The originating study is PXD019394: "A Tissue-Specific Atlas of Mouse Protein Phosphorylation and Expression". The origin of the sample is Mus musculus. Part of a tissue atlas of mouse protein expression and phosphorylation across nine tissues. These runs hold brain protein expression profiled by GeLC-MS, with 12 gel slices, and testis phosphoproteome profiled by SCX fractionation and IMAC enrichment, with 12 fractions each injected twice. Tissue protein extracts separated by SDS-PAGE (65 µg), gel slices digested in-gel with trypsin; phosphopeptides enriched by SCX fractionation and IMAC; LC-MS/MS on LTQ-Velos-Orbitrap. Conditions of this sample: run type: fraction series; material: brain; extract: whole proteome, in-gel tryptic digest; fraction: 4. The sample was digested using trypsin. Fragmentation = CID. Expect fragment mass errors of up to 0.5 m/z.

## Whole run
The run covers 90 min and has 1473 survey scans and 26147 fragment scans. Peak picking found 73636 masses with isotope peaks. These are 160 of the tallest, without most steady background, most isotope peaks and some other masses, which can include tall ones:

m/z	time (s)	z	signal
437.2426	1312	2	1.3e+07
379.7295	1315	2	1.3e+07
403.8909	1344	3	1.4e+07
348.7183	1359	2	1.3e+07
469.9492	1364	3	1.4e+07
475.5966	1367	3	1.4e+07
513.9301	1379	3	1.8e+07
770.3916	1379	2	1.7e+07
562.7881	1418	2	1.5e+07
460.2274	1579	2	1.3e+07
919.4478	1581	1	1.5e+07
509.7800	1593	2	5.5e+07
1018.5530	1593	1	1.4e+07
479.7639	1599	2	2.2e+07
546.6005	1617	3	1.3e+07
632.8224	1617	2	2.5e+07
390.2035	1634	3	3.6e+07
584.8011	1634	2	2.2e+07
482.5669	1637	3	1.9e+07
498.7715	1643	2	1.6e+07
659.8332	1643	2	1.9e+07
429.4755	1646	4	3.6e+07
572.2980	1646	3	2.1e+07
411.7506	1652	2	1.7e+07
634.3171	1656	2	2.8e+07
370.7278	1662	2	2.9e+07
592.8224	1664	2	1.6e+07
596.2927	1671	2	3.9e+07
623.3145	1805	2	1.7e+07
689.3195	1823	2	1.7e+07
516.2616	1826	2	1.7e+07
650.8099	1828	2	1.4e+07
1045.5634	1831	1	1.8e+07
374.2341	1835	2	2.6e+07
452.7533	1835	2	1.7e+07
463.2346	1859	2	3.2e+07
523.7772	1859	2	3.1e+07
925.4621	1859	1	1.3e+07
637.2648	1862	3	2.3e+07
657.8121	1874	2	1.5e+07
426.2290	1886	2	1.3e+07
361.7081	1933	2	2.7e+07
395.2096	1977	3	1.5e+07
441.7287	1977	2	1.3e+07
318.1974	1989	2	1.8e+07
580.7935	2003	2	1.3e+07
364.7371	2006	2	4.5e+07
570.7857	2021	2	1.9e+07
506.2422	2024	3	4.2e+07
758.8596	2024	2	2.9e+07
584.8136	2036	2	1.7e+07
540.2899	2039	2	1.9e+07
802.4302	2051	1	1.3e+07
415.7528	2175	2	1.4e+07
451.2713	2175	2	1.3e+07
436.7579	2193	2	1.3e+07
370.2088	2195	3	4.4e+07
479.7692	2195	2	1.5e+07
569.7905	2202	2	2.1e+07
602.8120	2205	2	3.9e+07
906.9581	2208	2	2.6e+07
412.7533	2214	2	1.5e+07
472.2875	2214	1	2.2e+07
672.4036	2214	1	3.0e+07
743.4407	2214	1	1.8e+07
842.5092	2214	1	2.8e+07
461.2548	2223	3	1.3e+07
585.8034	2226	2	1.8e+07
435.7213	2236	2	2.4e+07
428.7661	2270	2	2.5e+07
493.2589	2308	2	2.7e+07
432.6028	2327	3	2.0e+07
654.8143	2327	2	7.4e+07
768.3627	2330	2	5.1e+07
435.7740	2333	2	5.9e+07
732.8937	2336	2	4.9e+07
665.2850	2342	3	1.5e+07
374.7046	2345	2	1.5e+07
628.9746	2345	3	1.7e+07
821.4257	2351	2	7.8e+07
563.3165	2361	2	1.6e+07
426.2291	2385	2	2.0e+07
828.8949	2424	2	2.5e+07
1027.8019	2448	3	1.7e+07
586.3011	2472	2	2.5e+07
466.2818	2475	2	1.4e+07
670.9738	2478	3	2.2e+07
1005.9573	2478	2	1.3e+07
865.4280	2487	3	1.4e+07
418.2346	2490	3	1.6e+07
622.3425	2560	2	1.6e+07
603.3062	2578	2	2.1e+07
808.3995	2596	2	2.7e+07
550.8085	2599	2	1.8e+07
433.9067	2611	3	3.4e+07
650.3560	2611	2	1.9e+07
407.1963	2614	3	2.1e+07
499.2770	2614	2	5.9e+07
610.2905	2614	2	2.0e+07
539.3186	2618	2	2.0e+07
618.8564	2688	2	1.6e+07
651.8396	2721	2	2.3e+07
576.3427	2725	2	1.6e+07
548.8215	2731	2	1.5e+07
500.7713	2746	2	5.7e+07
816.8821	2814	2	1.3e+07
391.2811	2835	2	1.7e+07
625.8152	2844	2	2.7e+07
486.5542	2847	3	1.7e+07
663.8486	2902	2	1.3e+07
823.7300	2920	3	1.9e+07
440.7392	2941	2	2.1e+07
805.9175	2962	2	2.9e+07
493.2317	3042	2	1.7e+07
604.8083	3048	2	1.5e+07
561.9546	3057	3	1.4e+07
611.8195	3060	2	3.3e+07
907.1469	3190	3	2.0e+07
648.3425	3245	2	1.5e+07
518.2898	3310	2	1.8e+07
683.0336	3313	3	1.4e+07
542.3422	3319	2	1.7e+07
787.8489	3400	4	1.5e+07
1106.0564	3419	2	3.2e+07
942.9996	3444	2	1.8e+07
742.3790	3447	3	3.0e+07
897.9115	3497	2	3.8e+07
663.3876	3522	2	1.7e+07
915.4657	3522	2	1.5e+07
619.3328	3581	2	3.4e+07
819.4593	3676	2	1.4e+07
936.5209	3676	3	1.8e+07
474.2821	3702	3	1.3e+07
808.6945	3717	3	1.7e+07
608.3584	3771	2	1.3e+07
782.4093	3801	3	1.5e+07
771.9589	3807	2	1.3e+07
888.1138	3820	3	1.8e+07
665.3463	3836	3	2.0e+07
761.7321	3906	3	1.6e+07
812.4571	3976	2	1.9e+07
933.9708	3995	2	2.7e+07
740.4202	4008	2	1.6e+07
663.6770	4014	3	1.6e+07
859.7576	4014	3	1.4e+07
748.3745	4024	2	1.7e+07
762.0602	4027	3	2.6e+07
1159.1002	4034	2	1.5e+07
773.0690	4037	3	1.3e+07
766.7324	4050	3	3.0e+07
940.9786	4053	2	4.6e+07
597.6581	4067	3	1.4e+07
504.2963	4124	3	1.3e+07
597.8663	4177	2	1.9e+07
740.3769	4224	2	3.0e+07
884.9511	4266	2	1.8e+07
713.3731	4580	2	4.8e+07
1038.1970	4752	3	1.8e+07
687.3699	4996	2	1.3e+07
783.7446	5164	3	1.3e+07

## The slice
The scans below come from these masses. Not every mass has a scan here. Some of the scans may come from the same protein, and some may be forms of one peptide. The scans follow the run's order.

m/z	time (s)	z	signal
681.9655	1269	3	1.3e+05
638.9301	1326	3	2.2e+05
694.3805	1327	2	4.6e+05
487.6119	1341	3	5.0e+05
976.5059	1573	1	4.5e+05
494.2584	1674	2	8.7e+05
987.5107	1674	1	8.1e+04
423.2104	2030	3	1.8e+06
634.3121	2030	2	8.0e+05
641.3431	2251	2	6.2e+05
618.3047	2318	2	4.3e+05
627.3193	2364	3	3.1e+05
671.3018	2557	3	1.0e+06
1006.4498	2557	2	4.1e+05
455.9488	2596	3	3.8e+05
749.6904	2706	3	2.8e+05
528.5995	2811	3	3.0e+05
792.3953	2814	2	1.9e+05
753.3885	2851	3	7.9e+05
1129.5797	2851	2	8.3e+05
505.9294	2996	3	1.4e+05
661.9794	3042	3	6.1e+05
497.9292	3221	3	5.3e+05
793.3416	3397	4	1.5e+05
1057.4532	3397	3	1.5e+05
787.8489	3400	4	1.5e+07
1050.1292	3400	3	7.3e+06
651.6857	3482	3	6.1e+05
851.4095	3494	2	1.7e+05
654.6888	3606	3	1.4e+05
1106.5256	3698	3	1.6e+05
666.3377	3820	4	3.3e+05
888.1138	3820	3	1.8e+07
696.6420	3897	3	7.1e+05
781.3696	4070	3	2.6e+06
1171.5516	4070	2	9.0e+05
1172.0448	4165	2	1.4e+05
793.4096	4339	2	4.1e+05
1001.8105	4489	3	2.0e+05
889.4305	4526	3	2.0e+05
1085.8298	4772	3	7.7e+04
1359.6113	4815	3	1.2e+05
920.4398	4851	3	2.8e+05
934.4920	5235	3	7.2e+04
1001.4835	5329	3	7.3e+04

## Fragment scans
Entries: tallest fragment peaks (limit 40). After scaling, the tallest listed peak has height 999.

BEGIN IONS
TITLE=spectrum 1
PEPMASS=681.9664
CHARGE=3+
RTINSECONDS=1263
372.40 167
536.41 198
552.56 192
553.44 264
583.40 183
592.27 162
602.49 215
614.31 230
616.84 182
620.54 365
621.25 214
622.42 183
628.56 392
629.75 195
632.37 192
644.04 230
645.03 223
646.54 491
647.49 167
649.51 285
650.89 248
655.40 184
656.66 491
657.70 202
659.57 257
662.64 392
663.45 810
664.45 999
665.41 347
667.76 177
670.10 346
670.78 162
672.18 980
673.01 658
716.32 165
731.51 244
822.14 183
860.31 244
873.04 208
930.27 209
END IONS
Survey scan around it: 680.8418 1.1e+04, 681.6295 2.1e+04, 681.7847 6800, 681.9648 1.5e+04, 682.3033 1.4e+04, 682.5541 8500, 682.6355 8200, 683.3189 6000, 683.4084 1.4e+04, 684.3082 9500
Likeliest peptide: LANHDEGSDDEEEETPKK via the M+1 peak, probability 80%
Source protein: Coiled-coil and C2 domain-containing protein 1A (Cc2d1a, Q8K1A6), if the peptide is right
Explained peaks: 656.66 b12²⁺, 620.54 y16³⁺, 731.51 y6, 602.49 y5, 930.27 y16²⁺, 873.04 y15²⁺, 583.40 b11-H2O²⁺, 372.40 y3, 592.27 b11²⁺

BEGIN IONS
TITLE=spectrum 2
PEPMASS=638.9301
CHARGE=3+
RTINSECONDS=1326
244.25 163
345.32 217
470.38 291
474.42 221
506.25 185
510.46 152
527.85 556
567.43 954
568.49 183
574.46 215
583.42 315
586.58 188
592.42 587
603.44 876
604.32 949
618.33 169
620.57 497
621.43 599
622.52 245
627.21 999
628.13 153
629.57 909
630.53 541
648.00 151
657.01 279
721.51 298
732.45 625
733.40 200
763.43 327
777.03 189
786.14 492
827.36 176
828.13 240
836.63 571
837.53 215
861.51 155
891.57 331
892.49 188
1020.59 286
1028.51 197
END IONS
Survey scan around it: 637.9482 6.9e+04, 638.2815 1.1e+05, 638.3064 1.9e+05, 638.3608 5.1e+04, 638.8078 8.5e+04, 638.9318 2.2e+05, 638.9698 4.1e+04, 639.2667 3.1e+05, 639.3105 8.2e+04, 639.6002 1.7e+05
Likeliest peptide: LANHDEGSDDEEEETPK, probability 99%
Source protein: Coiled-coil and C2 domain-containing protein 1A (Cc2d1a, Q8K1A6)
Explained peaks: 603.44 y5, 732.45 y6, 592.42 b11²⁺, 836.63 b15²⁺, 527.85 b10²⁺, 786.14 b14²⁺, 583.42 b11-H2O²⁺, 721.51 b13²⁺, 470.38 b9²⁺, 657.01 b12²⁺, 474.42 y4, 345.32 y3, 733.40 y6 M+1, 777.03 b14-H2O²⁺, 827.36 b15-H2O²⁺, 618.33 y11²⁺, 244.25 y2, 861.51 y7, 648.00 b12-H2O²⁺

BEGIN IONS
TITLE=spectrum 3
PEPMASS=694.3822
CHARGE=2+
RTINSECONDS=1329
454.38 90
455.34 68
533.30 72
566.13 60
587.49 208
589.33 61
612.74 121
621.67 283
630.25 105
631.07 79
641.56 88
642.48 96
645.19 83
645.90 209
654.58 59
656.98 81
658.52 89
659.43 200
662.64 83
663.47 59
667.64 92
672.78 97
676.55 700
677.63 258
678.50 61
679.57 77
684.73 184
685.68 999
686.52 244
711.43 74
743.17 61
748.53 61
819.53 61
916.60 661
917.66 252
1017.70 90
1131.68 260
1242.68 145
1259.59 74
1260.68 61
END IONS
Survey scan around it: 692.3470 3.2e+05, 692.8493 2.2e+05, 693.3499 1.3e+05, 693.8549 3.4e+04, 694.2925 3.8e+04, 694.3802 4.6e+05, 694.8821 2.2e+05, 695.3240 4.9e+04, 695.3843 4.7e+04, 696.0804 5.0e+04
Likeliest peptide: KQNTPAASTTQLK, probability 99%
Source protein: Coiled-coil and C2 domain-containing protein 1A (Cc2d1a, Q8K1A6)
Explained peaks: 685.68 p-H2O²⁺, 916.60 y9, 621.67 b12²⁺ or y12-H2O²⁺, 1131.68 y11, 917.66 y9 M+1, 659.43 y6-H2O, 1242.68 y12-NH3, 454.38 b4-H2O, 1017.70 y10, 1259.59 y12, 711.43 b7, 819.53 y8, 1260.68 y12 M+1, 748.53 y7

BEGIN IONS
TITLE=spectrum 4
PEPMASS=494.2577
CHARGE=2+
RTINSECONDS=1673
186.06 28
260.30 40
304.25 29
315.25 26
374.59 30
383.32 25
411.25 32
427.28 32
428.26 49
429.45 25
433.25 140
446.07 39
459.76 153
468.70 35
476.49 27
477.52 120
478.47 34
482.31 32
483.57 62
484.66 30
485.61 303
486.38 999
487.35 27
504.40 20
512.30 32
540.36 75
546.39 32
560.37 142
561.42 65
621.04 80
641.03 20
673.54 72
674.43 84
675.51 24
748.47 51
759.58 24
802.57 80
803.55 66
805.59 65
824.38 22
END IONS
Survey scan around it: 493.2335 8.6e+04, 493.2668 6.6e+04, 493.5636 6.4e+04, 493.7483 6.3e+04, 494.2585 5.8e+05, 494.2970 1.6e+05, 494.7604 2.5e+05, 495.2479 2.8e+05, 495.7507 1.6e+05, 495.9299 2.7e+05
Likeliest peptide: ANELANVEK, probability 90%
Source protein: Guanine nucleotide exchange protein SMCR8 (Smcr8, Q3UMB5)
Explained peaks: 485.61 p-H2O²⁺, 560.37 y5, 802.57 y7, 673.54 y6, 561.42 y5 M+1, 428.26 b4, 411.25 b4-NH3, 482.31 b5-NH3, 186.06 b2, 315.25 b3, 824.38 b8-NH3

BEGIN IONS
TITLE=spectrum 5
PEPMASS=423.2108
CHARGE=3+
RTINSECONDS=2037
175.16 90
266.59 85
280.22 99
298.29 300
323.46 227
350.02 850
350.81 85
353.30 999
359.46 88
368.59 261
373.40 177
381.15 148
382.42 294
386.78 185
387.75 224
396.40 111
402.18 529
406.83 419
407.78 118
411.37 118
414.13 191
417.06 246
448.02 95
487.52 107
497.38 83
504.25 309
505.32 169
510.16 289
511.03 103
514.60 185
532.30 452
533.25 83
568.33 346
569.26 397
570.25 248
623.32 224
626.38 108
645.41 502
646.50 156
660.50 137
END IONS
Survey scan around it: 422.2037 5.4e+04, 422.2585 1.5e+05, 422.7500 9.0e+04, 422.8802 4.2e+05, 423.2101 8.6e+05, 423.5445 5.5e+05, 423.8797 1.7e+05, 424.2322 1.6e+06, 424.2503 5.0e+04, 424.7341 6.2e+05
Likeliest peptide: (-17.03)-QETLDGHMVVR, probability 90%
Source protein: a variant or close relative of Neural cell adhesion molecule 1 (Ncam1, P13595)
Explained peaks: 350.02 y6²⁺, 504.25 y4, 514.60 y9²⁺, 373.40 y3, 175.16 y1

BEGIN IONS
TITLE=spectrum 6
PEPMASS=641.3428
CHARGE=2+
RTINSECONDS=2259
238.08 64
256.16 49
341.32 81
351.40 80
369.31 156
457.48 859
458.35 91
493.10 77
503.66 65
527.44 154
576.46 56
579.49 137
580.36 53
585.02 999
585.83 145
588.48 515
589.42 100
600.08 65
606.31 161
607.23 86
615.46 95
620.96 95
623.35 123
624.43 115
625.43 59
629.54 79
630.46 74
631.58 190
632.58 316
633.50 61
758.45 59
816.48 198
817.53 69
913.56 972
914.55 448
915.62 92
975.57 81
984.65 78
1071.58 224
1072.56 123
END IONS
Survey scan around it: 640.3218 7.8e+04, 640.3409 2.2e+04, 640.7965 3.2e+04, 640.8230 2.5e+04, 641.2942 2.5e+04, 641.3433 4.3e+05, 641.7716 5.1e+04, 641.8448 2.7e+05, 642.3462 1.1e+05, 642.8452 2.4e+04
Likeliest peptide: IPSAPPAGLSSER, probability 90%
Source protein: Guanine nucleotide exchange protein SMCR8 (Smcr8, Q3UMB5)
Explained peaks: 585.02 y12²⁺, 913.56 y9, 457.48 y9²⁺, 914.55 y9 M+1, 632.58 p-H2O²⁺, 1071.58 y11, 816.48 y8, 369.31 b4, 527.44 y11-H2O²⁺, 1072.56 y11 M+1, 341.32 a4, 351.40 b4-H2O or y7-H2O²⁺, 984.65 y10, 493.10 y10²⁺, 817.53 y8 M+1

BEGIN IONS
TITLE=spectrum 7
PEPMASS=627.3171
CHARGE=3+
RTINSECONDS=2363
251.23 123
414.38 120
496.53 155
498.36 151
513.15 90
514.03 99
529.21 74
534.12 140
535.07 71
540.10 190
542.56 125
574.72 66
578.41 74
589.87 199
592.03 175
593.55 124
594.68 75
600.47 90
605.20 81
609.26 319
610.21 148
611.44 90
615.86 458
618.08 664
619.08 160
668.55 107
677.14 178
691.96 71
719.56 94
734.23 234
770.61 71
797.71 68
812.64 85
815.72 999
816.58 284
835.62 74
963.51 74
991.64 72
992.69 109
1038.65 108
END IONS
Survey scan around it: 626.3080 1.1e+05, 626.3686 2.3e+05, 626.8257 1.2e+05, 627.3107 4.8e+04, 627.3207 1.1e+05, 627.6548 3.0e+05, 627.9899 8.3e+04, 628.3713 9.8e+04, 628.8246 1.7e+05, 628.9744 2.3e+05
Likeliest peptide: LHYMQESPGTTHPLLR, probability 90%
Source protein: Guanine nucleotide exchange protein SMCR8 (Smcr8, Q3UMB5)
Explained peaks: 815.72 y14²⁺, 734.23 y13²⁺, 589.87 y15³⁺, 540.10 y10²⁺, 496.53 y9²⁺, 498.36 y4, 251.23 b2, 414.38 b3, 668.55 y12²⁺, 719.56 y6-NH3, 991.64 y9, 691.96 b12²⁺

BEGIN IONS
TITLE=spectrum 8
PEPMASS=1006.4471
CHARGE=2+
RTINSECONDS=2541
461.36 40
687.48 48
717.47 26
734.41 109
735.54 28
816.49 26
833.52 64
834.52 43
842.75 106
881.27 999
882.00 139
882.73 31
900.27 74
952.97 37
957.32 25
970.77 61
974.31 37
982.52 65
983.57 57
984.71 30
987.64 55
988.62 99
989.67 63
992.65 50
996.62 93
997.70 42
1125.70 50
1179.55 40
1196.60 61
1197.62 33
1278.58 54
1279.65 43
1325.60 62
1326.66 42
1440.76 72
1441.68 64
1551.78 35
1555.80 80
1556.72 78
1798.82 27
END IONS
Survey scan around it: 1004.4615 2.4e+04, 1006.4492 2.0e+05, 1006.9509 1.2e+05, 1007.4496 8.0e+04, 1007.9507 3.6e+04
Likeliest peptide: NVDKN(+0.98)DEAEYVC(+57.02)IAENK, probability 95%
Source protein: Neural cell adhesion molecule 1 (Ncam1, P13595)
Explained peaks: 734.41 y6, 842.75 y14²⁺, 988.62 a9, 996.62 y8, 1555.80 y13, 1556.72 y13 M+1, 900.27 y15²⁺, 1440.76 y12, 833.52 y7, 1441.68 y12 M+1, 1325.60 y11, 1196.60 y10, 1278.58 b11, 1125.70 y9, 687.48 b6, 834.52 y7 M+1, 1279.65 b11 M+1, 1326.66 y11 M+1, 461.36 y4, 1551.78 b13, 1197.62 y10 M+1, 735.54 y6 M+1, 1798.82 y15, 717.47 y6-NH3

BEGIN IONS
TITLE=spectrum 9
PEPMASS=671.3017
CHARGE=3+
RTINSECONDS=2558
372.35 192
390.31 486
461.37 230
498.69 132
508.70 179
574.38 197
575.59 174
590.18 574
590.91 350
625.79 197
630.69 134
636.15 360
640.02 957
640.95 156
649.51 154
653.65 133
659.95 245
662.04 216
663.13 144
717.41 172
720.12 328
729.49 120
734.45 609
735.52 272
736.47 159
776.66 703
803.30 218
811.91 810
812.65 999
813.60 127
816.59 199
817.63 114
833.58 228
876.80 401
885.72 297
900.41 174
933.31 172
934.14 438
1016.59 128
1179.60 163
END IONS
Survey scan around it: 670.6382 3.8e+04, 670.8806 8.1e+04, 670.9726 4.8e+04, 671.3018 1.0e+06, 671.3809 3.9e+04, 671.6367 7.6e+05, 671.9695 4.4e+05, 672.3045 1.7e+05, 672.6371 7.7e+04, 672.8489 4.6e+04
Same neutral mass as scan 8, in a different charge state and at about the same time. A modification may sit on another residue here, which would move the fragments between the two sites. The peaks in common include that scan's y4, y6 and y7.
Likeliest peptide: N(+0.98)VDKNDEAEYVC(+57.02)IAENK, probability 60%; or NVDKN(+0.98)DEAEYVC(+57.02)IAENK, probability 35%
The fragments leave the site open.
Source protein: Neural cell adhesion molecule 1 (Ncam1, P13595)
Explained peaks for the first candidate: 640.02 b11²⁺, 811.91 b14²⁺, 776.66 b13²⁺, 734.45 y6, 590.18 b10²⁺ or y10-H2O²⁺, 390.31 y3, 876.80 b15²⁺, 720.12 b12²⁺, 735.52 y6 M+1, 461.37 y4, 833.58 y7, 816.59 b7 or y7-NH3, 574.38 y5, 372.35 y3-H2O, 508.70 b9²⁺, 717.41 y6-NH3, 1179.60 b10, 498.69 y8²⁺, 1016.59 b9

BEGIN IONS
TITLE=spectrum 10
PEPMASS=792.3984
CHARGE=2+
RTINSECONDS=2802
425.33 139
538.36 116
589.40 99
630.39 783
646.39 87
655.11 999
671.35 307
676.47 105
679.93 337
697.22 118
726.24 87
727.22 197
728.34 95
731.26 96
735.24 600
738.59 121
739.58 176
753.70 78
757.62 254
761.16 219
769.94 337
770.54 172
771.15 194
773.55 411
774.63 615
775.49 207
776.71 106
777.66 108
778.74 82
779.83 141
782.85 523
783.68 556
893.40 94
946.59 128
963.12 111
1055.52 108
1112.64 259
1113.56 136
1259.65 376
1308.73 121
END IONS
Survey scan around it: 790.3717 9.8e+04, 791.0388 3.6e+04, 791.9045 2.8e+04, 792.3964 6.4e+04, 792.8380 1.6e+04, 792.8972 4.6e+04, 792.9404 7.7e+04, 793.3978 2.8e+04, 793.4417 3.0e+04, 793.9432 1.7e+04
Likeliest peptide: DC(+57.02)PVGSETSLIIHR, probability 99%
Source protein: Membrane-associated guanylate kinase, WW and PDZ domain-containing protein 2 (Magi2, Q9WVQ1)
Explained peaks: 655.11 y12²⁺, 735.24 y13²⁺, 783.68 p-H2O²⁺, 1112.64 y10, 727.22 b7-H2O, 425.33 y3, 1113.56 y10 M+1, 1308.73 y12, 738.59 y6, 538.36 y4, 1055.52 y9, 728.34 b7-H2O M+1

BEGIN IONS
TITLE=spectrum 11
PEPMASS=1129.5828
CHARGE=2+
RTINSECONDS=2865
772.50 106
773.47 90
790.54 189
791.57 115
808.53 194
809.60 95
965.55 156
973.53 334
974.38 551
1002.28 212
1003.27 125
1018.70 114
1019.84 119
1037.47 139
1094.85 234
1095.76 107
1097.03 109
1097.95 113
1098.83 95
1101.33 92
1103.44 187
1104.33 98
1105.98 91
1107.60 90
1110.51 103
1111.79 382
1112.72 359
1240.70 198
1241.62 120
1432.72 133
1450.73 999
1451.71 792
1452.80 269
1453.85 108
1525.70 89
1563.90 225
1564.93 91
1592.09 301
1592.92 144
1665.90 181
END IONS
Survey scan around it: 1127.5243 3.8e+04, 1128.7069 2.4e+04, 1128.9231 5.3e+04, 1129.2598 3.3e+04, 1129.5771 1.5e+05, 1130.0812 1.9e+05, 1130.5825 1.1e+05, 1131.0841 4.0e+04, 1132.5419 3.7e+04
Likeliest peptide: GPTGPPSTLPLGTQTSSGSSTLSK, probability 90%
Source protein: Arf-GAP with SH3 domain, ANK repeat and PH domain-containing protein 1 (Asap1, Q9QWY8)
Explained peaks: 1450.73 y15, 1451.71 y15 M+1, 973.53 y20²⁺, 1563.90 y16, 1002.28 y21²⁺, 1240.70 y13, 808.53 b9, 790.54 b9-H2O, 1241.62 y13 M+1, 791.57 b9-H2O M+1, 1018.70 b11, 809.60 b9 M+1, 1101.33 y23²⁺, 1564.93 y16 M+1

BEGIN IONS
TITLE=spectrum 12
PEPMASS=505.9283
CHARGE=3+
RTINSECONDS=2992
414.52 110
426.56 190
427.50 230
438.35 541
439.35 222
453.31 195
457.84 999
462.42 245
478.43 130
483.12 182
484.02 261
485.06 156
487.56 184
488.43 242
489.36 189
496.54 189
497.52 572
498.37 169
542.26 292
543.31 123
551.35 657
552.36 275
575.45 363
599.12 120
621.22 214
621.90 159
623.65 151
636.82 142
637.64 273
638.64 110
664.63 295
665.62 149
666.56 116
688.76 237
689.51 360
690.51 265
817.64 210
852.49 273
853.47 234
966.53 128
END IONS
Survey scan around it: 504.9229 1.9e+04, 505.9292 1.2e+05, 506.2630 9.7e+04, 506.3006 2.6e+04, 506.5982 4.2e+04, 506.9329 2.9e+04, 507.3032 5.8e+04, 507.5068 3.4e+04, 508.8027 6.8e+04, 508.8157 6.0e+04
Likeliest peptide: HGSPYFYLLGHPK, probability 99%
Source protein: Membrane-associated guanylate kinase, WW and PDZ domain-containing protein 2 (Magi2, Q9WVQ1)
Explained peaks: 551.35 y5, 438.35 y4, 689.51 b6, 664.63 y6, 542.26 b5, 552.36 y5 M+1, 852.49 b7, 439.35 y4 M+1, 665.62 y6 M+1, 636.82 b11²⁺, 543.31 b5 M+1, 414.52 y7²⁺

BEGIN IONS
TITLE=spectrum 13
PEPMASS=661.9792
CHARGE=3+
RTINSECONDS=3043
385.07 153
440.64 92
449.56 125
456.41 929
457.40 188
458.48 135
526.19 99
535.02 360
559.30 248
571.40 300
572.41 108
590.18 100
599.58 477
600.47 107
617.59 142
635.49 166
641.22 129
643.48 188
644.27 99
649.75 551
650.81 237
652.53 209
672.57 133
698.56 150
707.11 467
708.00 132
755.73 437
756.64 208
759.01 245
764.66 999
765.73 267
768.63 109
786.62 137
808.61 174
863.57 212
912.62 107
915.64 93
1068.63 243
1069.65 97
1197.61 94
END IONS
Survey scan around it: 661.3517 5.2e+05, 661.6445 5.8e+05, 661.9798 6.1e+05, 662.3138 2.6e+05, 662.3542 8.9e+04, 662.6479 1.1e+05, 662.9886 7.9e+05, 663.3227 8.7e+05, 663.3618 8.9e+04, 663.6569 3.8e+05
Likeliest peptide: DQGLHVDFGVENTDPSPR via the M+1 peak, probability 90%
Source protein: Guanine nucleotide exchange protein SMCR8 (Smcr8, Q3UMB5)
Explained peaks: 764.66 b14²⁺, 456.41 y4, 599.58 b11²⁺, 707.11 b13²⁺, 755.73 b14-H2O²⁺, 535.02 b10²⁺, 571.40 y5, 1068.63 b10, 457.40 y4 M+1, 786.62 y7, 672.57 y6, 768.63 y7-H2O, 572.41 y5 M+1, 912.62 b8, 1069.65 b10 M+1, 1197.61 b11, 915.64 y8

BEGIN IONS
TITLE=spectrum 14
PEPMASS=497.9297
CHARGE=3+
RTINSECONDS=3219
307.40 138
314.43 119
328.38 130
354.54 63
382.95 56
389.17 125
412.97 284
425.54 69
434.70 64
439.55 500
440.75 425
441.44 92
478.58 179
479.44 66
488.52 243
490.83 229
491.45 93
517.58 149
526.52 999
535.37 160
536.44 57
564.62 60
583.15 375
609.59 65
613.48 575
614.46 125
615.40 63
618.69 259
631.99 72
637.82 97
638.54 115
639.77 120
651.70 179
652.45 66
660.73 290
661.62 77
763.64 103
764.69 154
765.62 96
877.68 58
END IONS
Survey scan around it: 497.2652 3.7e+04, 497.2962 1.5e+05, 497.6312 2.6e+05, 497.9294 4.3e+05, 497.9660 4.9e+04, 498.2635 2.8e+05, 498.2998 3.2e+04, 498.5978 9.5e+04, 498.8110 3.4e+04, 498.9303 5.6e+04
Likeliest peptide: AATSEGPLFAASIEK, probability 85%
Source protein: Zinc finger C3HC-type protein 1 (Zc3hc1, Q80YV2)
Explained peaks: 439.55 y8²⁺, 618.69 y6, 488.52 y9²⁺, 389.17 y3

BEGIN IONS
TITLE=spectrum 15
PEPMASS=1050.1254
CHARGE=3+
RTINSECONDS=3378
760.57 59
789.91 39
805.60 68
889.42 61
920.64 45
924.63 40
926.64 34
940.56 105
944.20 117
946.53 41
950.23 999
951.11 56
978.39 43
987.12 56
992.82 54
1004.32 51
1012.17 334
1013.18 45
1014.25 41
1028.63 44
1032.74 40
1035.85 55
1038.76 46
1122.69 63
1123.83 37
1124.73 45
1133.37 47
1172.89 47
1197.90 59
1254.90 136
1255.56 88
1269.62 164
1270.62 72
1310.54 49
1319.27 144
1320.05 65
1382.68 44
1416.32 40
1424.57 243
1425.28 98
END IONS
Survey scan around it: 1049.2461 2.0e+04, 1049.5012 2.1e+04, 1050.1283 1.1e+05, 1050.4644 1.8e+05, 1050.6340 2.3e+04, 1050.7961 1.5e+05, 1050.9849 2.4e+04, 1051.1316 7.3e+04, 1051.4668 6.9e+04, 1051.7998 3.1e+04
Likeliest peptide: DGEPIENEEEDDEKHIFSDDSSELTIR, probability 99%
Source protein: Neural cell adhesion molecule 1 (Ncam1, P13595)
Explained peaks: 950.23 y24³⁺, 1012.17 y26³⁺, 1424.57 y24²⁺, 1269.62 y11, 1319.27 y22²⁺, 1254.90 y21²⁺, 940.56 b16²⁺, 1270.62 y11 M+1, 805.60 y7, 1122.69 y10, 760.57 y13²⁺, 1197.90 y20²⁺, 1004.32 y17²⁺, 1133.37 y19²⁺, 920.64 y8, 1382.68 y12, 946.53 y16²⁺, 1123.83 y10 M+1

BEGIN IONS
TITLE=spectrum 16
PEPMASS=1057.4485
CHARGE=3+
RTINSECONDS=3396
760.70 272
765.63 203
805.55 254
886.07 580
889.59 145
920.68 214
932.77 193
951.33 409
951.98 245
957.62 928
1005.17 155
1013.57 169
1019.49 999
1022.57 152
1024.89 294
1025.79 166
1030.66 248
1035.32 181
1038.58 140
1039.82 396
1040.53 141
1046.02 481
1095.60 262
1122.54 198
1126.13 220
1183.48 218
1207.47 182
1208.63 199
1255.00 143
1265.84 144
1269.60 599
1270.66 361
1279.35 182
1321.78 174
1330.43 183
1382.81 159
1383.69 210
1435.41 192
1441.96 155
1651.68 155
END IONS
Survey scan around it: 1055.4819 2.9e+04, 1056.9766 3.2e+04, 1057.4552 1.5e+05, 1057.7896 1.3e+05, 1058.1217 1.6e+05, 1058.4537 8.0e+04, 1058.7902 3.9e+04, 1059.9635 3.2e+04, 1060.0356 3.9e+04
Relative to scan 15, the neutral mass is about 21.97 Da heavier. Shared peaks include scan 15's y7, y8, y10, y11, y12 and y13²⁺. Shifted by that mass, divided by the ion's charge: scan 15's b16²⁺ to 951.33, y20²⁺ to 1208.63, y21²⁺ to 1265.84, y22²⁺ to 1330.43, y24²⁺ to 1435.41.
Likeliest peptide: DGEPIENEEEDDEKHIFSDDSSELTIR with a sodium ion in place of a proton (+21.982 Da) (unlocalised), probability 90%
Source protein: Neural cell adhesion molecule 1 (Ncam1, P13595)
Explained peaks: 1019.49 y26³⁺, 1269.60 y11, 886.07 b15-H2O²⁺, 951.33 b16²⁺, 1024.89 b17²⁺, 760.70 y13²⁺, 805.55 y7, 1126.13 b19²⁺, 1183.48 b20²⁺, 920.68 y8, 1208.63 y20²⁺, 1122.54 y10, 1435.41 y24²⁺, 1330.43 y22²⁺, 1279.35 b11, 1035.32 b9 or y9, 1382.81 y12, 1651.68 b14, 1441.96 b25²⁺, 1265.84 y21²⁺

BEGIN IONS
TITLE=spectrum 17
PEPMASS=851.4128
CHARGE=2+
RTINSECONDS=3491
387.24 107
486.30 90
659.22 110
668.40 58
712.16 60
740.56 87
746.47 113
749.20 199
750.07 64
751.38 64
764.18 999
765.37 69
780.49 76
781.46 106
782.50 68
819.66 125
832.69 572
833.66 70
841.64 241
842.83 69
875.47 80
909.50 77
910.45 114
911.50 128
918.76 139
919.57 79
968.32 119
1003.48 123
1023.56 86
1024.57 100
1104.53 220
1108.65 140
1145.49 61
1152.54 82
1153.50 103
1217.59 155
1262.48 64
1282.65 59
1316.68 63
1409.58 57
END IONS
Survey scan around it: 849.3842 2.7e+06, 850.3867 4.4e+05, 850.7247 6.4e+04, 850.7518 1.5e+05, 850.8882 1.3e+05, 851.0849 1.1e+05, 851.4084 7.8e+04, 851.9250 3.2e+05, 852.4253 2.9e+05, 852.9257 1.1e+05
Likeliest peptide: IM(+15.99)QQFQELSAEFSK, probability 60%
Source protein: Guanine nucleotide exchange protein SMCR8 (Smcr8, Q3UMB5), if the peptide is right
Explained peaks: 764.18 a6 or y7-NH3, 1104.53 b9-NH3, 910.45 y8, 781.46 y7, 782.50 y7 M+1, 668.40 y6

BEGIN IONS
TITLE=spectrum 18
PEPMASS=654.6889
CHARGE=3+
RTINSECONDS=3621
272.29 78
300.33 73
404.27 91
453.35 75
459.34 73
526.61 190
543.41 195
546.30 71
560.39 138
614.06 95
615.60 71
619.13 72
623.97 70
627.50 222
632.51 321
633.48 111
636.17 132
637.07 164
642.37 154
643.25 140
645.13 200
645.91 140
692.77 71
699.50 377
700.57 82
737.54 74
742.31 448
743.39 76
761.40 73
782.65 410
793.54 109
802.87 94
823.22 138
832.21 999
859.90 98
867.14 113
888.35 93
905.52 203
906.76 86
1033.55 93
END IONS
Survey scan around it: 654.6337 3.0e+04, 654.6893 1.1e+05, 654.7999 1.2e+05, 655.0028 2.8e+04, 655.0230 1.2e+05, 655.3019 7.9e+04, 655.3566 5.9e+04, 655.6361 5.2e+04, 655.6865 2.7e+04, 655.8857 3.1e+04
Likeliest peptide: WLVIDHIPAAM(+15.99)PTVTGPK, probability 90%
Source protein: Coiled-coil and C2 domain-containing protein 1A (Cc2d1a, Q8K1A6)
Explained peaks: 832.21 y16²⁺, 782.65 y15²⁺, 699.50 y7, 632.51 b11²⁺, 627.50 b5, 543.41 y11²⁺, 859.90 b16²⁺, 888.35 y17²⁺, 700.57 y7 M+1, 272.29 a2, 300.33 b2, 459.34 y9²⁺

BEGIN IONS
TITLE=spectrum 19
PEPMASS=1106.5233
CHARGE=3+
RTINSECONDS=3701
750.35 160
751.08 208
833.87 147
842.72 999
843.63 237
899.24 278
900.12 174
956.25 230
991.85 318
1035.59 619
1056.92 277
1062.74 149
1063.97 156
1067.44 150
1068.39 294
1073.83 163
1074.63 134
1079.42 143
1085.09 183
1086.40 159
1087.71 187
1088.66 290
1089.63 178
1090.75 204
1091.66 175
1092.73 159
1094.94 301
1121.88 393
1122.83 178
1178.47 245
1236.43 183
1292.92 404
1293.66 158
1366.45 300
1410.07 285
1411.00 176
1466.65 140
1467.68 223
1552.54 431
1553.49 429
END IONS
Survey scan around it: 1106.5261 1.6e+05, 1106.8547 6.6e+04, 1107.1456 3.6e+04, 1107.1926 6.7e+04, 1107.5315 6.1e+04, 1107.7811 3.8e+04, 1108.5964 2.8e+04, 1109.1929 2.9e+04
Likeliest peptide: NVGNNSFNDIMEAN(+0.98)LPSPSPKPTPSSDMTVR, probability 80%
Source protein: Arf-GAP with SH3 domain, ANK repeat and PH domain-containing protein 1 (Asap1, Q9QWY8), if the peptide is right
Explained peaks: 842.72 y16²⁺, 1035.59 y29³⁺, 1552.54 y29²⁺, 1292.92 y24²⁺, 1121.88 y21²⁺, 991.85 y19²⁺, 1366.45 y25²⁺, 1410.07 y26²⁺, 899.24 y17²⁺, 1056.92 y20²⁺, 1178.47 y22²⁺ or a11, 1467.68 y27²⁺, 1090.75 y10, 1236.43 y23²⁺, 1091.66 y10 M+1, 750.35 y14²⁺

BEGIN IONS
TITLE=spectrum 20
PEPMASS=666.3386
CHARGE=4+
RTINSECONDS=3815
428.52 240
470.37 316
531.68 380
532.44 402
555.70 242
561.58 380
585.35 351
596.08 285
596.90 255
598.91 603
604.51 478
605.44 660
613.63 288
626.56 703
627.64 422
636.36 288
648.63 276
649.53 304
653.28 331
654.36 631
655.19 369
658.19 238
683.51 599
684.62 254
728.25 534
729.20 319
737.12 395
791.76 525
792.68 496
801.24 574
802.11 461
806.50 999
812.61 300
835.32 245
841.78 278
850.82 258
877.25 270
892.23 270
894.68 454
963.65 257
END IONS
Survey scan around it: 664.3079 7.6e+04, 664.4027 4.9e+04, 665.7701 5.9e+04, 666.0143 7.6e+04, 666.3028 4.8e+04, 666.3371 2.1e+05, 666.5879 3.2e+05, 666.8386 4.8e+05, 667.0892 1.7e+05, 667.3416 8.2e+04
Likeliest peptide: VEPYSSTAQVQFDEPEATGGVPILK, probability 90%
Source protein: Neural cell adhesion molecule 1 (Ncam1, P13595)
Explained peaks: 626.56 y6, 683.51 y7, 801.24 y15²⁺, 791.76 b14²⁺, 737.12 y14²⁺, 470.37 y4, 596.08 b11²⁺, 850.82 y16²⁺, 963.65 b9, 684.62 y7 M+1, 835.32 b8, 428.52 y9²⁺

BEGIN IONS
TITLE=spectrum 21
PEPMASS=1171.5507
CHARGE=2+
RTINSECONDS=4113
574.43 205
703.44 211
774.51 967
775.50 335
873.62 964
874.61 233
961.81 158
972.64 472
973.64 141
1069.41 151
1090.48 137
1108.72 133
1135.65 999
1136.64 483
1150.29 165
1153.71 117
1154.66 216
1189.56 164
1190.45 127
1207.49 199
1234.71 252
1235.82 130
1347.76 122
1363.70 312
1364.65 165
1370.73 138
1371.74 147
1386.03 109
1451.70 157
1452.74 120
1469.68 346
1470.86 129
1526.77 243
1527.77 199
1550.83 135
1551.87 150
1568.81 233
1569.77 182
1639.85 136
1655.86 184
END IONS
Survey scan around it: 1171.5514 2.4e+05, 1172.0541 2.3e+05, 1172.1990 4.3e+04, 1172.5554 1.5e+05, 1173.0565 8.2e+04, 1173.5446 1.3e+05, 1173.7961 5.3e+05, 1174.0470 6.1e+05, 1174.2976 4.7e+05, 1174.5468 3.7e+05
Likeliest peptide: SLDWNAEYEVYVVAENQQGK, probability 99%
Source protein: Neural cell adhesion molecule 1 (Ncam1, P13595)
Explained peaks: 1135.65 y10, 774.51 y7, 873.62 y8, 1136.64 y10 M+1, 972.64 y9, 1469.68 b12, 775.50 y7 M+1, 1363.70 y12, 1234.71 y11, 1526.77 y13, 874.61 y8 M+1, 1568.81 b13, 703.44 y6, 574.43 y5, 1527.77 y13 M+1, 1207.49 b10, 1655.86 y14, 1569.77 b13 M+1, 1364.65 y12 M+1, 1189.56 b10-H2O, 1451.70 b12-H2O, 1551.87 b13-NH3, 1371.74 b11 M+1, 973.64 y9 M+1, 1370.73 b11, 1090.48 b9-H2O, 1639.85 b14, 1550.83 b13-H2O, 1108.72 b9, 1235.82 y11 M+1, 1470.86 b12 M+1, 1190.45 b10-H2O M+1

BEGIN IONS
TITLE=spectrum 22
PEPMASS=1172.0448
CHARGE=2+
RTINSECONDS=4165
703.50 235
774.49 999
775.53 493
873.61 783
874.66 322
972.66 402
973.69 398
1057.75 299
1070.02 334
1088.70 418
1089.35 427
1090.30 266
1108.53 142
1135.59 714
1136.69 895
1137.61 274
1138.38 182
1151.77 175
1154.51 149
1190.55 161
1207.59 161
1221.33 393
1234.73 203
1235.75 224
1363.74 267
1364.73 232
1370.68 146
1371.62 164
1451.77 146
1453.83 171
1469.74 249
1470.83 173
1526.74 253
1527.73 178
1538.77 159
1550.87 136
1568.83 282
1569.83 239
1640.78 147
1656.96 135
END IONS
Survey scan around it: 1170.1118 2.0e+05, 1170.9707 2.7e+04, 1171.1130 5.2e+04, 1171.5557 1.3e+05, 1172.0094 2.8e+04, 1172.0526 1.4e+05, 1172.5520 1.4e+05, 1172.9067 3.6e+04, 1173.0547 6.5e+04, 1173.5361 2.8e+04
Likeliest peptide: SLDWNAEYEVYVVAENQQGK via the M+1 peak, probability 70%; or SLDWNAEYEVYVVAEN(+0.98)QQGK, probability 5%
Either deamidation, or the instrument picked a heavier isotope.
Source protein: Neural cell adhesion molecule 1 (Ncam1, P13595), if the peptide is right
Explained peaks for the first candidate: 774.49 y7, 873.61 y8, 1135.59 y10, 775.53 y7 M+1, 972.66 y9, 874.66 y8 M+1, 1568.83 b13, 1363.74 y12, 1526.74 y13, 1469.74 b12, 1569.83 b13 M+1, 703.50 y6, 1364.73 y12 M+1, 1234.73 y11, 1527.73 y13 M+1, 1470.83 b12 M+1, 1207.59 b10, 1190.55 b10-NH3, 1370.68 b11, 1451.77 b12-H2O, 1108.53 b9, 1550.87 b13-H2O

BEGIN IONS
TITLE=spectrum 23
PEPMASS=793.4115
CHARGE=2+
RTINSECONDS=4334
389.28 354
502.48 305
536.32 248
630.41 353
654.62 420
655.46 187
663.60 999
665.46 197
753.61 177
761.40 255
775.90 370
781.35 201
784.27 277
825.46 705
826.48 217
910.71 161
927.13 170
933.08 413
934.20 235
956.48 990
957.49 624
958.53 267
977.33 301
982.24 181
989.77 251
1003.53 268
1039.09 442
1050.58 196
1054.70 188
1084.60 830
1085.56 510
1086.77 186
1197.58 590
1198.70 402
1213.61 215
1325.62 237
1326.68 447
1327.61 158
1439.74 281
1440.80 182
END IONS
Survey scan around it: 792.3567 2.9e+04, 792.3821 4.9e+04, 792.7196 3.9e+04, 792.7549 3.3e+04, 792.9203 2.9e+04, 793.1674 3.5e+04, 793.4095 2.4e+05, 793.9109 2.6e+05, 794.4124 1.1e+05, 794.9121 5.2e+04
Likeliest peptide: LFQLQMC(+57.02)EYLIK, probability 99%
Source protein: Arf-GAP with SH3 domain, ANK repeat and PH domain-containing protein 1 (Asap1, Q9QWY8)
Explained peaks: 663.60 y10²⁺, 956.48 y7, 1084.60 y8, 825.46 y6, 957.49 y7 M+1, 1197.58 y9, 1085.56 y8 M+1, 1326.68 b10, 1198.70 y9 M+1, 389.28 b3, 630.41 b5, 502.48 b4, 1439.74 b11, 784.27 p-H2O²⁺, 761.40 b6, 536.32 y4, 1325.62 y10, 826.48 y6 M+1, 1213.61 b9, 665.46 y5, 1050.58 b8, 1440.80 b11 M+1, 1327.61 b10 M+1

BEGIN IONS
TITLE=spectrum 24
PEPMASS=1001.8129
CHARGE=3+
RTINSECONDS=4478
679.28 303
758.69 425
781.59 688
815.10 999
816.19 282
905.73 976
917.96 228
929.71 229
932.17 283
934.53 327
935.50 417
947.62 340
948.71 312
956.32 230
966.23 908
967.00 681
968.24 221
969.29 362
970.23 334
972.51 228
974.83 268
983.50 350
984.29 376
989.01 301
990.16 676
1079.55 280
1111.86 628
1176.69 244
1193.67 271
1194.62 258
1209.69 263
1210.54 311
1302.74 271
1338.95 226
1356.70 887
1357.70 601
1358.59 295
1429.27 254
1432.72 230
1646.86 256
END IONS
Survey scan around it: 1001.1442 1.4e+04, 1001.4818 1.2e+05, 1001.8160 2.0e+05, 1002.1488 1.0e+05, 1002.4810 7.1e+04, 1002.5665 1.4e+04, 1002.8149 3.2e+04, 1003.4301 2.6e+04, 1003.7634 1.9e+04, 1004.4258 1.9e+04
Likeliest peptide: ISVVWNDDDSSTLTIYNANIDDAGIYK via the M+1 peak, probability 45%; or ISVVWNDDDSSTLTIYN(+0.98)ANIDDAGIYK, probability 40%
Source protein: Neural cell adhesion molecule 1 (Ncam1, P13595)
Explained peaks for the first candidate: 815.10 b15-H2O²⁺, 905.73 b16²⁺, 1356.70 y12, 781.59 y7, 1111.86 b20²⁺, 1357.70 y12 M+1, 758.69 b14-H2O²⁺, 989.01 b18-H2O²⁺, 1079.55 y10, 1193.67 y11, 1302.74 y23²⁺, 1209.69 y22²⁺, 1646.86 b15, 1176.69 y11-NH3, 1432.72 b13, 929.71 b8

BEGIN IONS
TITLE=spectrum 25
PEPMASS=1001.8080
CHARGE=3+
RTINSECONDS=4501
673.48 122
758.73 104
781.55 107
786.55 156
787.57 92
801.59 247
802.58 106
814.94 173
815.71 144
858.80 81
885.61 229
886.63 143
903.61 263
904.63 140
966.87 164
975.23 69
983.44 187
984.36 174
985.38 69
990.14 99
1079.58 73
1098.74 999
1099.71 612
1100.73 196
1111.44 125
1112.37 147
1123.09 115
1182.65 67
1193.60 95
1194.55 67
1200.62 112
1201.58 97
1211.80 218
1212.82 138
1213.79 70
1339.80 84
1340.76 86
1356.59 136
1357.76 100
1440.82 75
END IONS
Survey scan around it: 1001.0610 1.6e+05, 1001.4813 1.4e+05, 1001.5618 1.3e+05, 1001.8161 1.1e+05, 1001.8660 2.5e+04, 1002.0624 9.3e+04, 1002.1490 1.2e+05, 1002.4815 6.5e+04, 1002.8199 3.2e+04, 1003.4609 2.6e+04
Likeliest peptide: ISVVWNDDDSSTLTIYN(+0.98)ANIDDAGIYK, probability 20%; or ISVVWN(+0.98)DDDSSTLTIYNANIDDAGIYK, probability 20%; or ISVVWNDDDSSTLTIYNANIDDAGIYK via the M+1 peak, probability 10%
Source protein: Neural cell adhesion molecule 1 (Ncam1, P13595), if the peptide is right
Explained peaks for the first candidate: 814.94 b15-H2O²⁺, 786.55 y14²⁺, 1112.37 b20²⁺, 781.55 y7, 1079.58 y10

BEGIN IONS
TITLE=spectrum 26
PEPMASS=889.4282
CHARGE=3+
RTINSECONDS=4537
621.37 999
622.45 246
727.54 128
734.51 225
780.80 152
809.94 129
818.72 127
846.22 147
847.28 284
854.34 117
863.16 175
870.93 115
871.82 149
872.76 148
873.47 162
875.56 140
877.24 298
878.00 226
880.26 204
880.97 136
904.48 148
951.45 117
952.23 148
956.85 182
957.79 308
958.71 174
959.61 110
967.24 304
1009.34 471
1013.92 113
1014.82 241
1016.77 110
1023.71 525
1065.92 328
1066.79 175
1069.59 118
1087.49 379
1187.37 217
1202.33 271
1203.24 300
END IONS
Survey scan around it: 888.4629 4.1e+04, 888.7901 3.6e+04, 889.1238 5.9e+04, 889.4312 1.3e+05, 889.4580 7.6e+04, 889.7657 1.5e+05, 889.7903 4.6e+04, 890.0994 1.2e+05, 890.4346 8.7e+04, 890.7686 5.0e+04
Likeliest peptide: TISEDSIEVLSTC(+57.02)PSEALIPDDFK, probability 60%
Source protein: Guanine nucleotide exchange protein SMCR8 (Smcr8, Q3UMB5), if the peptide is right
Explained peaks: 621.37 y5, 1023.71 b19²⁺, 1087.49 b10, 967.24 b18²⁺, 622.45 y5 M+1, 734.51 y6, 1187.37 b22²⁺, 1069.59 b10-H2O

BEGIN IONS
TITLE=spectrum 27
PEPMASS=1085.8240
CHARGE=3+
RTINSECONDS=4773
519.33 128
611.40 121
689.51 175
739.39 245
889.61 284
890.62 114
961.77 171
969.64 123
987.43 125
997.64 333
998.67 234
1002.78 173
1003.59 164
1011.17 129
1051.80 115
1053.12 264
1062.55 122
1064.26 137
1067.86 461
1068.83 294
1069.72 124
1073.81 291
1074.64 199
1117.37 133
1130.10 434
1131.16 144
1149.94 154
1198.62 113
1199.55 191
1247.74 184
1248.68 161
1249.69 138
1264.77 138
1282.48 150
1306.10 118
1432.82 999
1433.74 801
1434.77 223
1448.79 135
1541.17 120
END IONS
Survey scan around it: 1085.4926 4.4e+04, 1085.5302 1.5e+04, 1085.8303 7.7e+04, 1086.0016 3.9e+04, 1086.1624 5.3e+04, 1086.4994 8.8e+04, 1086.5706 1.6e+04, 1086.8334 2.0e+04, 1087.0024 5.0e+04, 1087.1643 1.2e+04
Likeliest peptide: MPDQISVSEFIAETTEDYN(+0.98)SPTTSSFTTR, probability 25%; or MPDQ(+0.98)ISVSEFIAETTEDYNSPTTSSFTTR, probability 10%
The fragments leave the site open.
Source protein: Arf-GAP with SH3 domain, ANK repeat and PH domain-containing protein 1 (Asap1, Q9QWY8), if the peptide is right
Explained peaks for the first candidate: 1130.10 b20²⁺, 997.64 y9, 739.39 y13²⁺, 998.67 y9 M+1, 1199.55 y11 or y21²⁺, 1247.74 b11, 1248.68 b11 M+1, 987.43 b9, 969.64 y17²⁺ or b9-H2O, 611.40 y5, 1541.17 b28²⁺

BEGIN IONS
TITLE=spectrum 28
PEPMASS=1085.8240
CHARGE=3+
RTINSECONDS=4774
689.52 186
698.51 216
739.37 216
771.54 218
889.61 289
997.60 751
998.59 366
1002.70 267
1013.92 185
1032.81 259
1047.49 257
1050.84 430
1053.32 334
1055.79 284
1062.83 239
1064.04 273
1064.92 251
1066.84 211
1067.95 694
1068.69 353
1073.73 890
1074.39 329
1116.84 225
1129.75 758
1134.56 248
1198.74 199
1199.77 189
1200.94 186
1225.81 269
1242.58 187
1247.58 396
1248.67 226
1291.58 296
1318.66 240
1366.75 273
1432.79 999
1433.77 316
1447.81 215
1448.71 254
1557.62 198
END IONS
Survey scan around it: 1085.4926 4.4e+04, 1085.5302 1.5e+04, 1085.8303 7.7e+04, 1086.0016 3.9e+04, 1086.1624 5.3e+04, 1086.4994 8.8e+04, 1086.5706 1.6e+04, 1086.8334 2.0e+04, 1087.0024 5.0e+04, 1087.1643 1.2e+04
Likeliest peptide: MPDQISVSEFIAETTEDYNSPTTSSFTTR via the M+1 peak, probability 55%; or MPDQISVSEFIAETTEDYN(+0.98)SPTTSSFTTR, probability 35%
Either deamidation, or the instrument picked a heavier isotope.
Source protein: Arf-GAP with SH3 domain, ANK repeat and PH domain-containing protein 1 (Asap1, Q9QWY8)
Explained peaks for the first candidate: 1129.75 b20²⁺, 997.60 y9, 1247.58 b11, 998.59 y9 M+1, 1134.56 b10 or y20²⁺, 1318.66 b12, 1248.67 b11 M+1, 771.54 b7, 698.51 y6, 1447.81 b13, 1198.74 y11, 1199.77 y11 M+1, 1242.58 y22²⁺

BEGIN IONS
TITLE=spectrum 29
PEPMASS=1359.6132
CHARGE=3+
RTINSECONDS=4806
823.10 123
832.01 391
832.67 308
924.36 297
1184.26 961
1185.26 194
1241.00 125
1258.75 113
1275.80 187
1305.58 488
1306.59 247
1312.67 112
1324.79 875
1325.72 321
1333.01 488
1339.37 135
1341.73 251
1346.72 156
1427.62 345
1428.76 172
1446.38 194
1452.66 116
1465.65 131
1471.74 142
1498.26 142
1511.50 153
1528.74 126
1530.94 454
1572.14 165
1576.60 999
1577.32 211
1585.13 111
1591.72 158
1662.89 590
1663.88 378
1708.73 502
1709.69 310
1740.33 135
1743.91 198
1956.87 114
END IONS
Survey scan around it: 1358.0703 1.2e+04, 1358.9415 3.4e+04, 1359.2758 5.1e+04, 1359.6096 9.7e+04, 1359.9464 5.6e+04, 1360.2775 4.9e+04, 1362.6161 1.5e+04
Likeliest peptide: EDEYEEEPYNEPALPEEYSVPLFPYASQGANPWSK via the M+2 peak, probability 85%; or EDEYEEEPYN(+0.98)EPALPEEYSVPLFPYASQGANPWSK via the M+1 peak, probability 5%
Either deamidation, or the instrument picked a heavier isotope.
Source protein: Guanine nucleotide exchange protein SMCR8 (Smcr8, Q3UMB5)
Explained peaks for the first candidate: 1576.60 y28²⁺, 1184.26 y21²⁺, 1324.79 y24²⁺, 1662.89 y15, 1708.73 b14, 1305.58 y12, 832.01 y15²⁺, 1663.88 y15 M+1, 1427.62 b11, 1709.69 b14 M+1, 924.36 b7, 1306.59 y12 M+1, 1743.91 y16-H2O, 1446.38 y26²⁺, 1428.76 b11 M+1, 1241.00 y22²⁺, 1452.66 y13

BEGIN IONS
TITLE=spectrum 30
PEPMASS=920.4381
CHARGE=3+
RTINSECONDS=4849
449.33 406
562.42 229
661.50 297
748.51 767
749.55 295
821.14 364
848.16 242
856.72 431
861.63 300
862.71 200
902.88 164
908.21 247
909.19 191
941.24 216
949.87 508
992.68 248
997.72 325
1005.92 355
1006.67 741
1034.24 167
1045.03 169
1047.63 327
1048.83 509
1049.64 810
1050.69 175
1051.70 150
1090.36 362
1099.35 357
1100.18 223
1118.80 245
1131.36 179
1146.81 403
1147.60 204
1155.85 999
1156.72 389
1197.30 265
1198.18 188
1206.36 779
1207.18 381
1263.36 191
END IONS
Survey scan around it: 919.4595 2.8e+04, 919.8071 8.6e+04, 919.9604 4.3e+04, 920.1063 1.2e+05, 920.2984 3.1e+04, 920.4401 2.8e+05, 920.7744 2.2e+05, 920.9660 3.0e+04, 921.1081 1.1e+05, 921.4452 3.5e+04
Likeliest peptide: TYHFQ(+0.98)AEDEQDYIAWISVLTNSK, probability 55%; or TYHFQAEDEQDYIAWISVLTNSK via the M+1 peak, probability 30%; or TYHFQAEDEQ(+0.98)DYIAWISVLTNSK, probability 5%
Source protein: Arf-GAP with SH3 domain, ANK repeat and PH domain-containing protein 1 (Asap1, Q9QWY8)
Explained peaks for the first candidate: 748.51 y7, 949.87 b15²⁺, 856.72 b14²⁺, 449.33 y4, 1099.35 b18²⁺, 1005.92 y17²⁺, 1047.63 y9, 861.63 y8, 661.50 y6, 749.55 y7 M+1, 1118.80 y10, 848.16 b14-H2O²⁺, 562.42 y5, 862.71 y8 M+1

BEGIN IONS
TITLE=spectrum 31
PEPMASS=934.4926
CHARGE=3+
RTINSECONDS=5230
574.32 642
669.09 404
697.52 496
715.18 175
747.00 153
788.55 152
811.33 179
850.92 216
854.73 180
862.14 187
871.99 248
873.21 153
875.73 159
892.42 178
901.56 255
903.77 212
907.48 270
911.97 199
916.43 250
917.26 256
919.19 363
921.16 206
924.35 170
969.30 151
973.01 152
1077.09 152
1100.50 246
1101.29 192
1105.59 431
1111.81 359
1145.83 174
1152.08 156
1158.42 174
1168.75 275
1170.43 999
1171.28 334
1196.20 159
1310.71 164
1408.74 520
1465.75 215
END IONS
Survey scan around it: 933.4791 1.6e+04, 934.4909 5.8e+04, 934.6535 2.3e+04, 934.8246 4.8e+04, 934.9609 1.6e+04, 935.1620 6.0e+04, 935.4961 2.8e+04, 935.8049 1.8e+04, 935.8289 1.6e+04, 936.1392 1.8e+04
Likeliest peptide: DFILISEFSEQVGPQPLLTIPNDTK, probability 90%
Source protein: Guanine nucleotide exchange protein SMCR8 (Smcr8, Q3UMB5)
Explained peaks: 574.32 y5, 1408.74 b12, 697.52 y13²⁺, 1105.59 b20-H2O²⁺, 669.09 y12²⁺, 919.19 y17²⁺, 1111.81 y10, 901.56 y8, 1100.50 y20²⁺, 1465.75 b13, 811.33 y15²⁺, 875.73 y16²⁺, 747.00 y14²⁺, 788.55 y7

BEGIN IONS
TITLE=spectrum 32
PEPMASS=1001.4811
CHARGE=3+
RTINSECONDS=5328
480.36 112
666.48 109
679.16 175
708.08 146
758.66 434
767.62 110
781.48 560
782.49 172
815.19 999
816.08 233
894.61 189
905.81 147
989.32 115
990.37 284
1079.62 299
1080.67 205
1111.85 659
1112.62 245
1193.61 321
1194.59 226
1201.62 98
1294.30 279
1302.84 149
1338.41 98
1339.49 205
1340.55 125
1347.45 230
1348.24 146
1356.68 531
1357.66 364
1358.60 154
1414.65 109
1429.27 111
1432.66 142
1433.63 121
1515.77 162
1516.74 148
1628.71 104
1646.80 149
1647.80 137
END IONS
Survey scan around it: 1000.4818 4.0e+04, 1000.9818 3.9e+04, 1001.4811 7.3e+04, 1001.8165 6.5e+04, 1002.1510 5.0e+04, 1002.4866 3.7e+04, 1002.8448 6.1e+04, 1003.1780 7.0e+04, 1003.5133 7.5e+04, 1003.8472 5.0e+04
Likeliest peptide: ISVVWNDDDSSTLTIYNANIDDAGIYK, probability 90%
Source protein: Neural cell adhesion molecule 1 (Ncam1, P13595)
Explained peaks: 815.19 b15-H2O²⁺, 1111.85 b20²⁺, 781.48 y7, 1356.68 y12, 758.66 b14-H2O²⁺, 1357.66 y12 M+1, 1193.61 y11, 1079.62 y10, 1347.45 b25²⁺, 1194.59 y11 M+1, 1080.67 y10 M+1, 894.61 y8, 679.16 y12²⁺, 782.49 y7 M+1, 1515.77 b14-H2O, 1646.80 b15, 1302.84 y23²⁺, 1516.74 b14-H2O M+1, 905.81 b16²⁺, 708.08 b13-H2O²⁺, 1432.66 b13, 1647.80 b15 M+1, 1433.63 b13 M+1, 480.36 y4, 767.62 b14²⁺, 1414.65 b13-H2O, 666.48 y6, 1338.41 b25-H2O²⁺

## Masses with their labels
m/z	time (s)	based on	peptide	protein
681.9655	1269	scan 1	LANHDEGSDDEEEETPKK via the M+1 peak (uncertain)	Cc2d1a, if the peptide is right
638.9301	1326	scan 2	LANHDEGSDDEEEETPK	Cc2d1a
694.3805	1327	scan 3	KQNTPAASTTQLK	Cc2d1a
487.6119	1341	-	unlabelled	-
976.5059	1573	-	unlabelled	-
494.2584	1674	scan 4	ANELANVEK	Smcr8
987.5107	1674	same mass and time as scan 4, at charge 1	ANELANVEK	Smcr8
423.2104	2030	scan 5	(-17.03)-QETLDGHMVVR	a variant or close relative of Ncam1
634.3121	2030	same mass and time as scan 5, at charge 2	(-17.03)-QETLDGHMVVR	a variant or close relative of Ncam1
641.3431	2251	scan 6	IPSAPPAGLSSER	Smcr8
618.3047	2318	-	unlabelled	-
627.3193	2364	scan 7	LHYMQESPGTTHPLLR	Smcr8
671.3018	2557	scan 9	N(+0.98)VDKNDEAEYVC(+57.02)IAENK (site uncertain)	Ncam1
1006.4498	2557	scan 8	NVDKN(+0.98)DEAEYVC(+57.02)IAENK	Ncam1
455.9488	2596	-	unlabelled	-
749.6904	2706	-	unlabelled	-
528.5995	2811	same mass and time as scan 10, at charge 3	DC(+57.02)PVGSETSLIIHR	Magi2
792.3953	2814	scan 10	DC(+57.02)PVGSETSLIIHR	Magi2
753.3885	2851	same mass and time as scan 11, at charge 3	GPTGPPSTLPLGTQTSSGSSTLSK	Asap1
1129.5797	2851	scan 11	GPTGPPSTLPLGTQTSSGSSTLSK	Asap1
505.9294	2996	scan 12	HGSPYFYLLGHPK	Magi2
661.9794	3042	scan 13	DQGLHVDFGVENTDPSPR via the M+1 peak	Smcr8
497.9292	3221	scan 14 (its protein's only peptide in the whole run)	AATSEGPLFAASIEK	Zc3hc1 (rests on one peptide)
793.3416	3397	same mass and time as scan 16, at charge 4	DGEPIENEEEDDEKHIFSDDSSELTIR, carrying a sodium ion in place of a proton (+21.982 Da) at an undetermined site	Ncam1
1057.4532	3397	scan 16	DGEPIENEEEDDEKHIFSDDSSELTIR with a sodium ion in place of a proton (+21.982 Da); the site is not settled	Ncam1
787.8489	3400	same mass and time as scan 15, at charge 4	DGEPIENEEEDDEKHIFSDDSSELTIR	Ncam1
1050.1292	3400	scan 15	DGEPIENEEEDDEKHIFSDDSSELTIR	Ncam1
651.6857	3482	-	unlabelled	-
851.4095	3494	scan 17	IM(+15.99)QQFQELSAEFSK (uncertain)	Smcr8, if the peptide is right
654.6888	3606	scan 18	WLVIDHIPAAM(+15.99)PTVTGPK	Cc2d1a
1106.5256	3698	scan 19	NVGNNSFNDIMEAN(+0.98)LPSPSPKPTPSSDMTVR (uncertain)	Asap1, if the peptide is right
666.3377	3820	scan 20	VEPYSSTAQVQFDEPEATGGVPILK	Ncam1
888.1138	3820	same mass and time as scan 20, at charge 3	VEPYSSTAQVQFDEPEATGGVPILK	Ncam1
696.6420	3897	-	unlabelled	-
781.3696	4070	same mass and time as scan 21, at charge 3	SLDWNAEYEVYVVAENQQGK	Ncam1
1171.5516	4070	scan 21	SLDWNAEYEVYVVAENQQGK	Ncam1
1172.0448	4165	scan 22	SLDWNAEYEVYVVAENQQGK via the M+1 peak (uncertain)	Ncam1, if the peptide is right
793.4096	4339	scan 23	LFQLQMC(+57.02)EYLIK	Asap1
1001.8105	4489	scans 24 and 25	ISVVWNDDDSSTLTIYNANIDDAGIYK via the M+1 peak (modification uncertain)	Ncam1
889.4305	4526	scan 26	TISEDSIEVLSTC(+57.02)PSEALIPDDFK (uncertain)	Smcr8, if the peptide is right
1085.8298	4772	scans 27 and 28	MPDQISVSEFIAETTEDYNSPTTSSFTTR via the M+1 peak (uncertain)	Asap1
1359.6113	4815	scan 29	EDEYEEEPYNEPALPEEYSVPLFPYASQGANPWSK via the M+2 peak	Smcr8
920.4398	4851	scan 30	TYHFQ(+0.98)AEDEQDYIAWISVLTNSK (modification uncertain)	Asap1
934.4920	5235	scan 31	DFILISEFSEQVGPQPLLTIPNDTK	Smcr8
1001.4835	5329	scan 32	ISVVWNDDDSSTLTIYNANIDDAGIYK	Ncam1

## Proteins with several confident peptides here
- Scans 2, 3 and 18: 3 peptides of Coiled-coil and C2 domain-containing protein 1A (Cc2d1a, Q8K1A6). These scans cover residues 428-457 and 799-816 of its 943 residues. Scan 1 may belong here too.
- Scans 4, 6, 7, 13, 29 and 31: 6 peptides of Guanine nucleotide exchange protein SMCR8 (Smcr8, Q3UMB5). These scans cover residues 13-47, 56-80, 233-241, 621-638, 687-699 and 909-924 of its 935 residues. Scans 17 and 26 may belong here too.
- Scans 5, 8, 9, 15, 16, 20, 21, 24 and 32: 6 peptides of Neural cell adhesion molecule 1 (Ncam1, P13595) or of its close relatives. Scans 22 and 25 may belong here too.
- Scans 10 and 12: 2 peptides of Membrane-associated guanylate kinase, WW and PDZ domain-containing protein 2 (Magi2, Q9WVQ1). These scans cover residues 667-680 and 1243-1255 of its 1275 residues.
- Scans 11, 23, 28 and 30: 4 peptides of Arf-GAP with SH3 domain, ANK repeat and PH domain-containing protein 1 (Asap1, Q9QWY8). These scans cover residues 21-49, 213-224, 408-430 and 816-839 of its 1147 residues. Scans 19 and 27 may belong here too.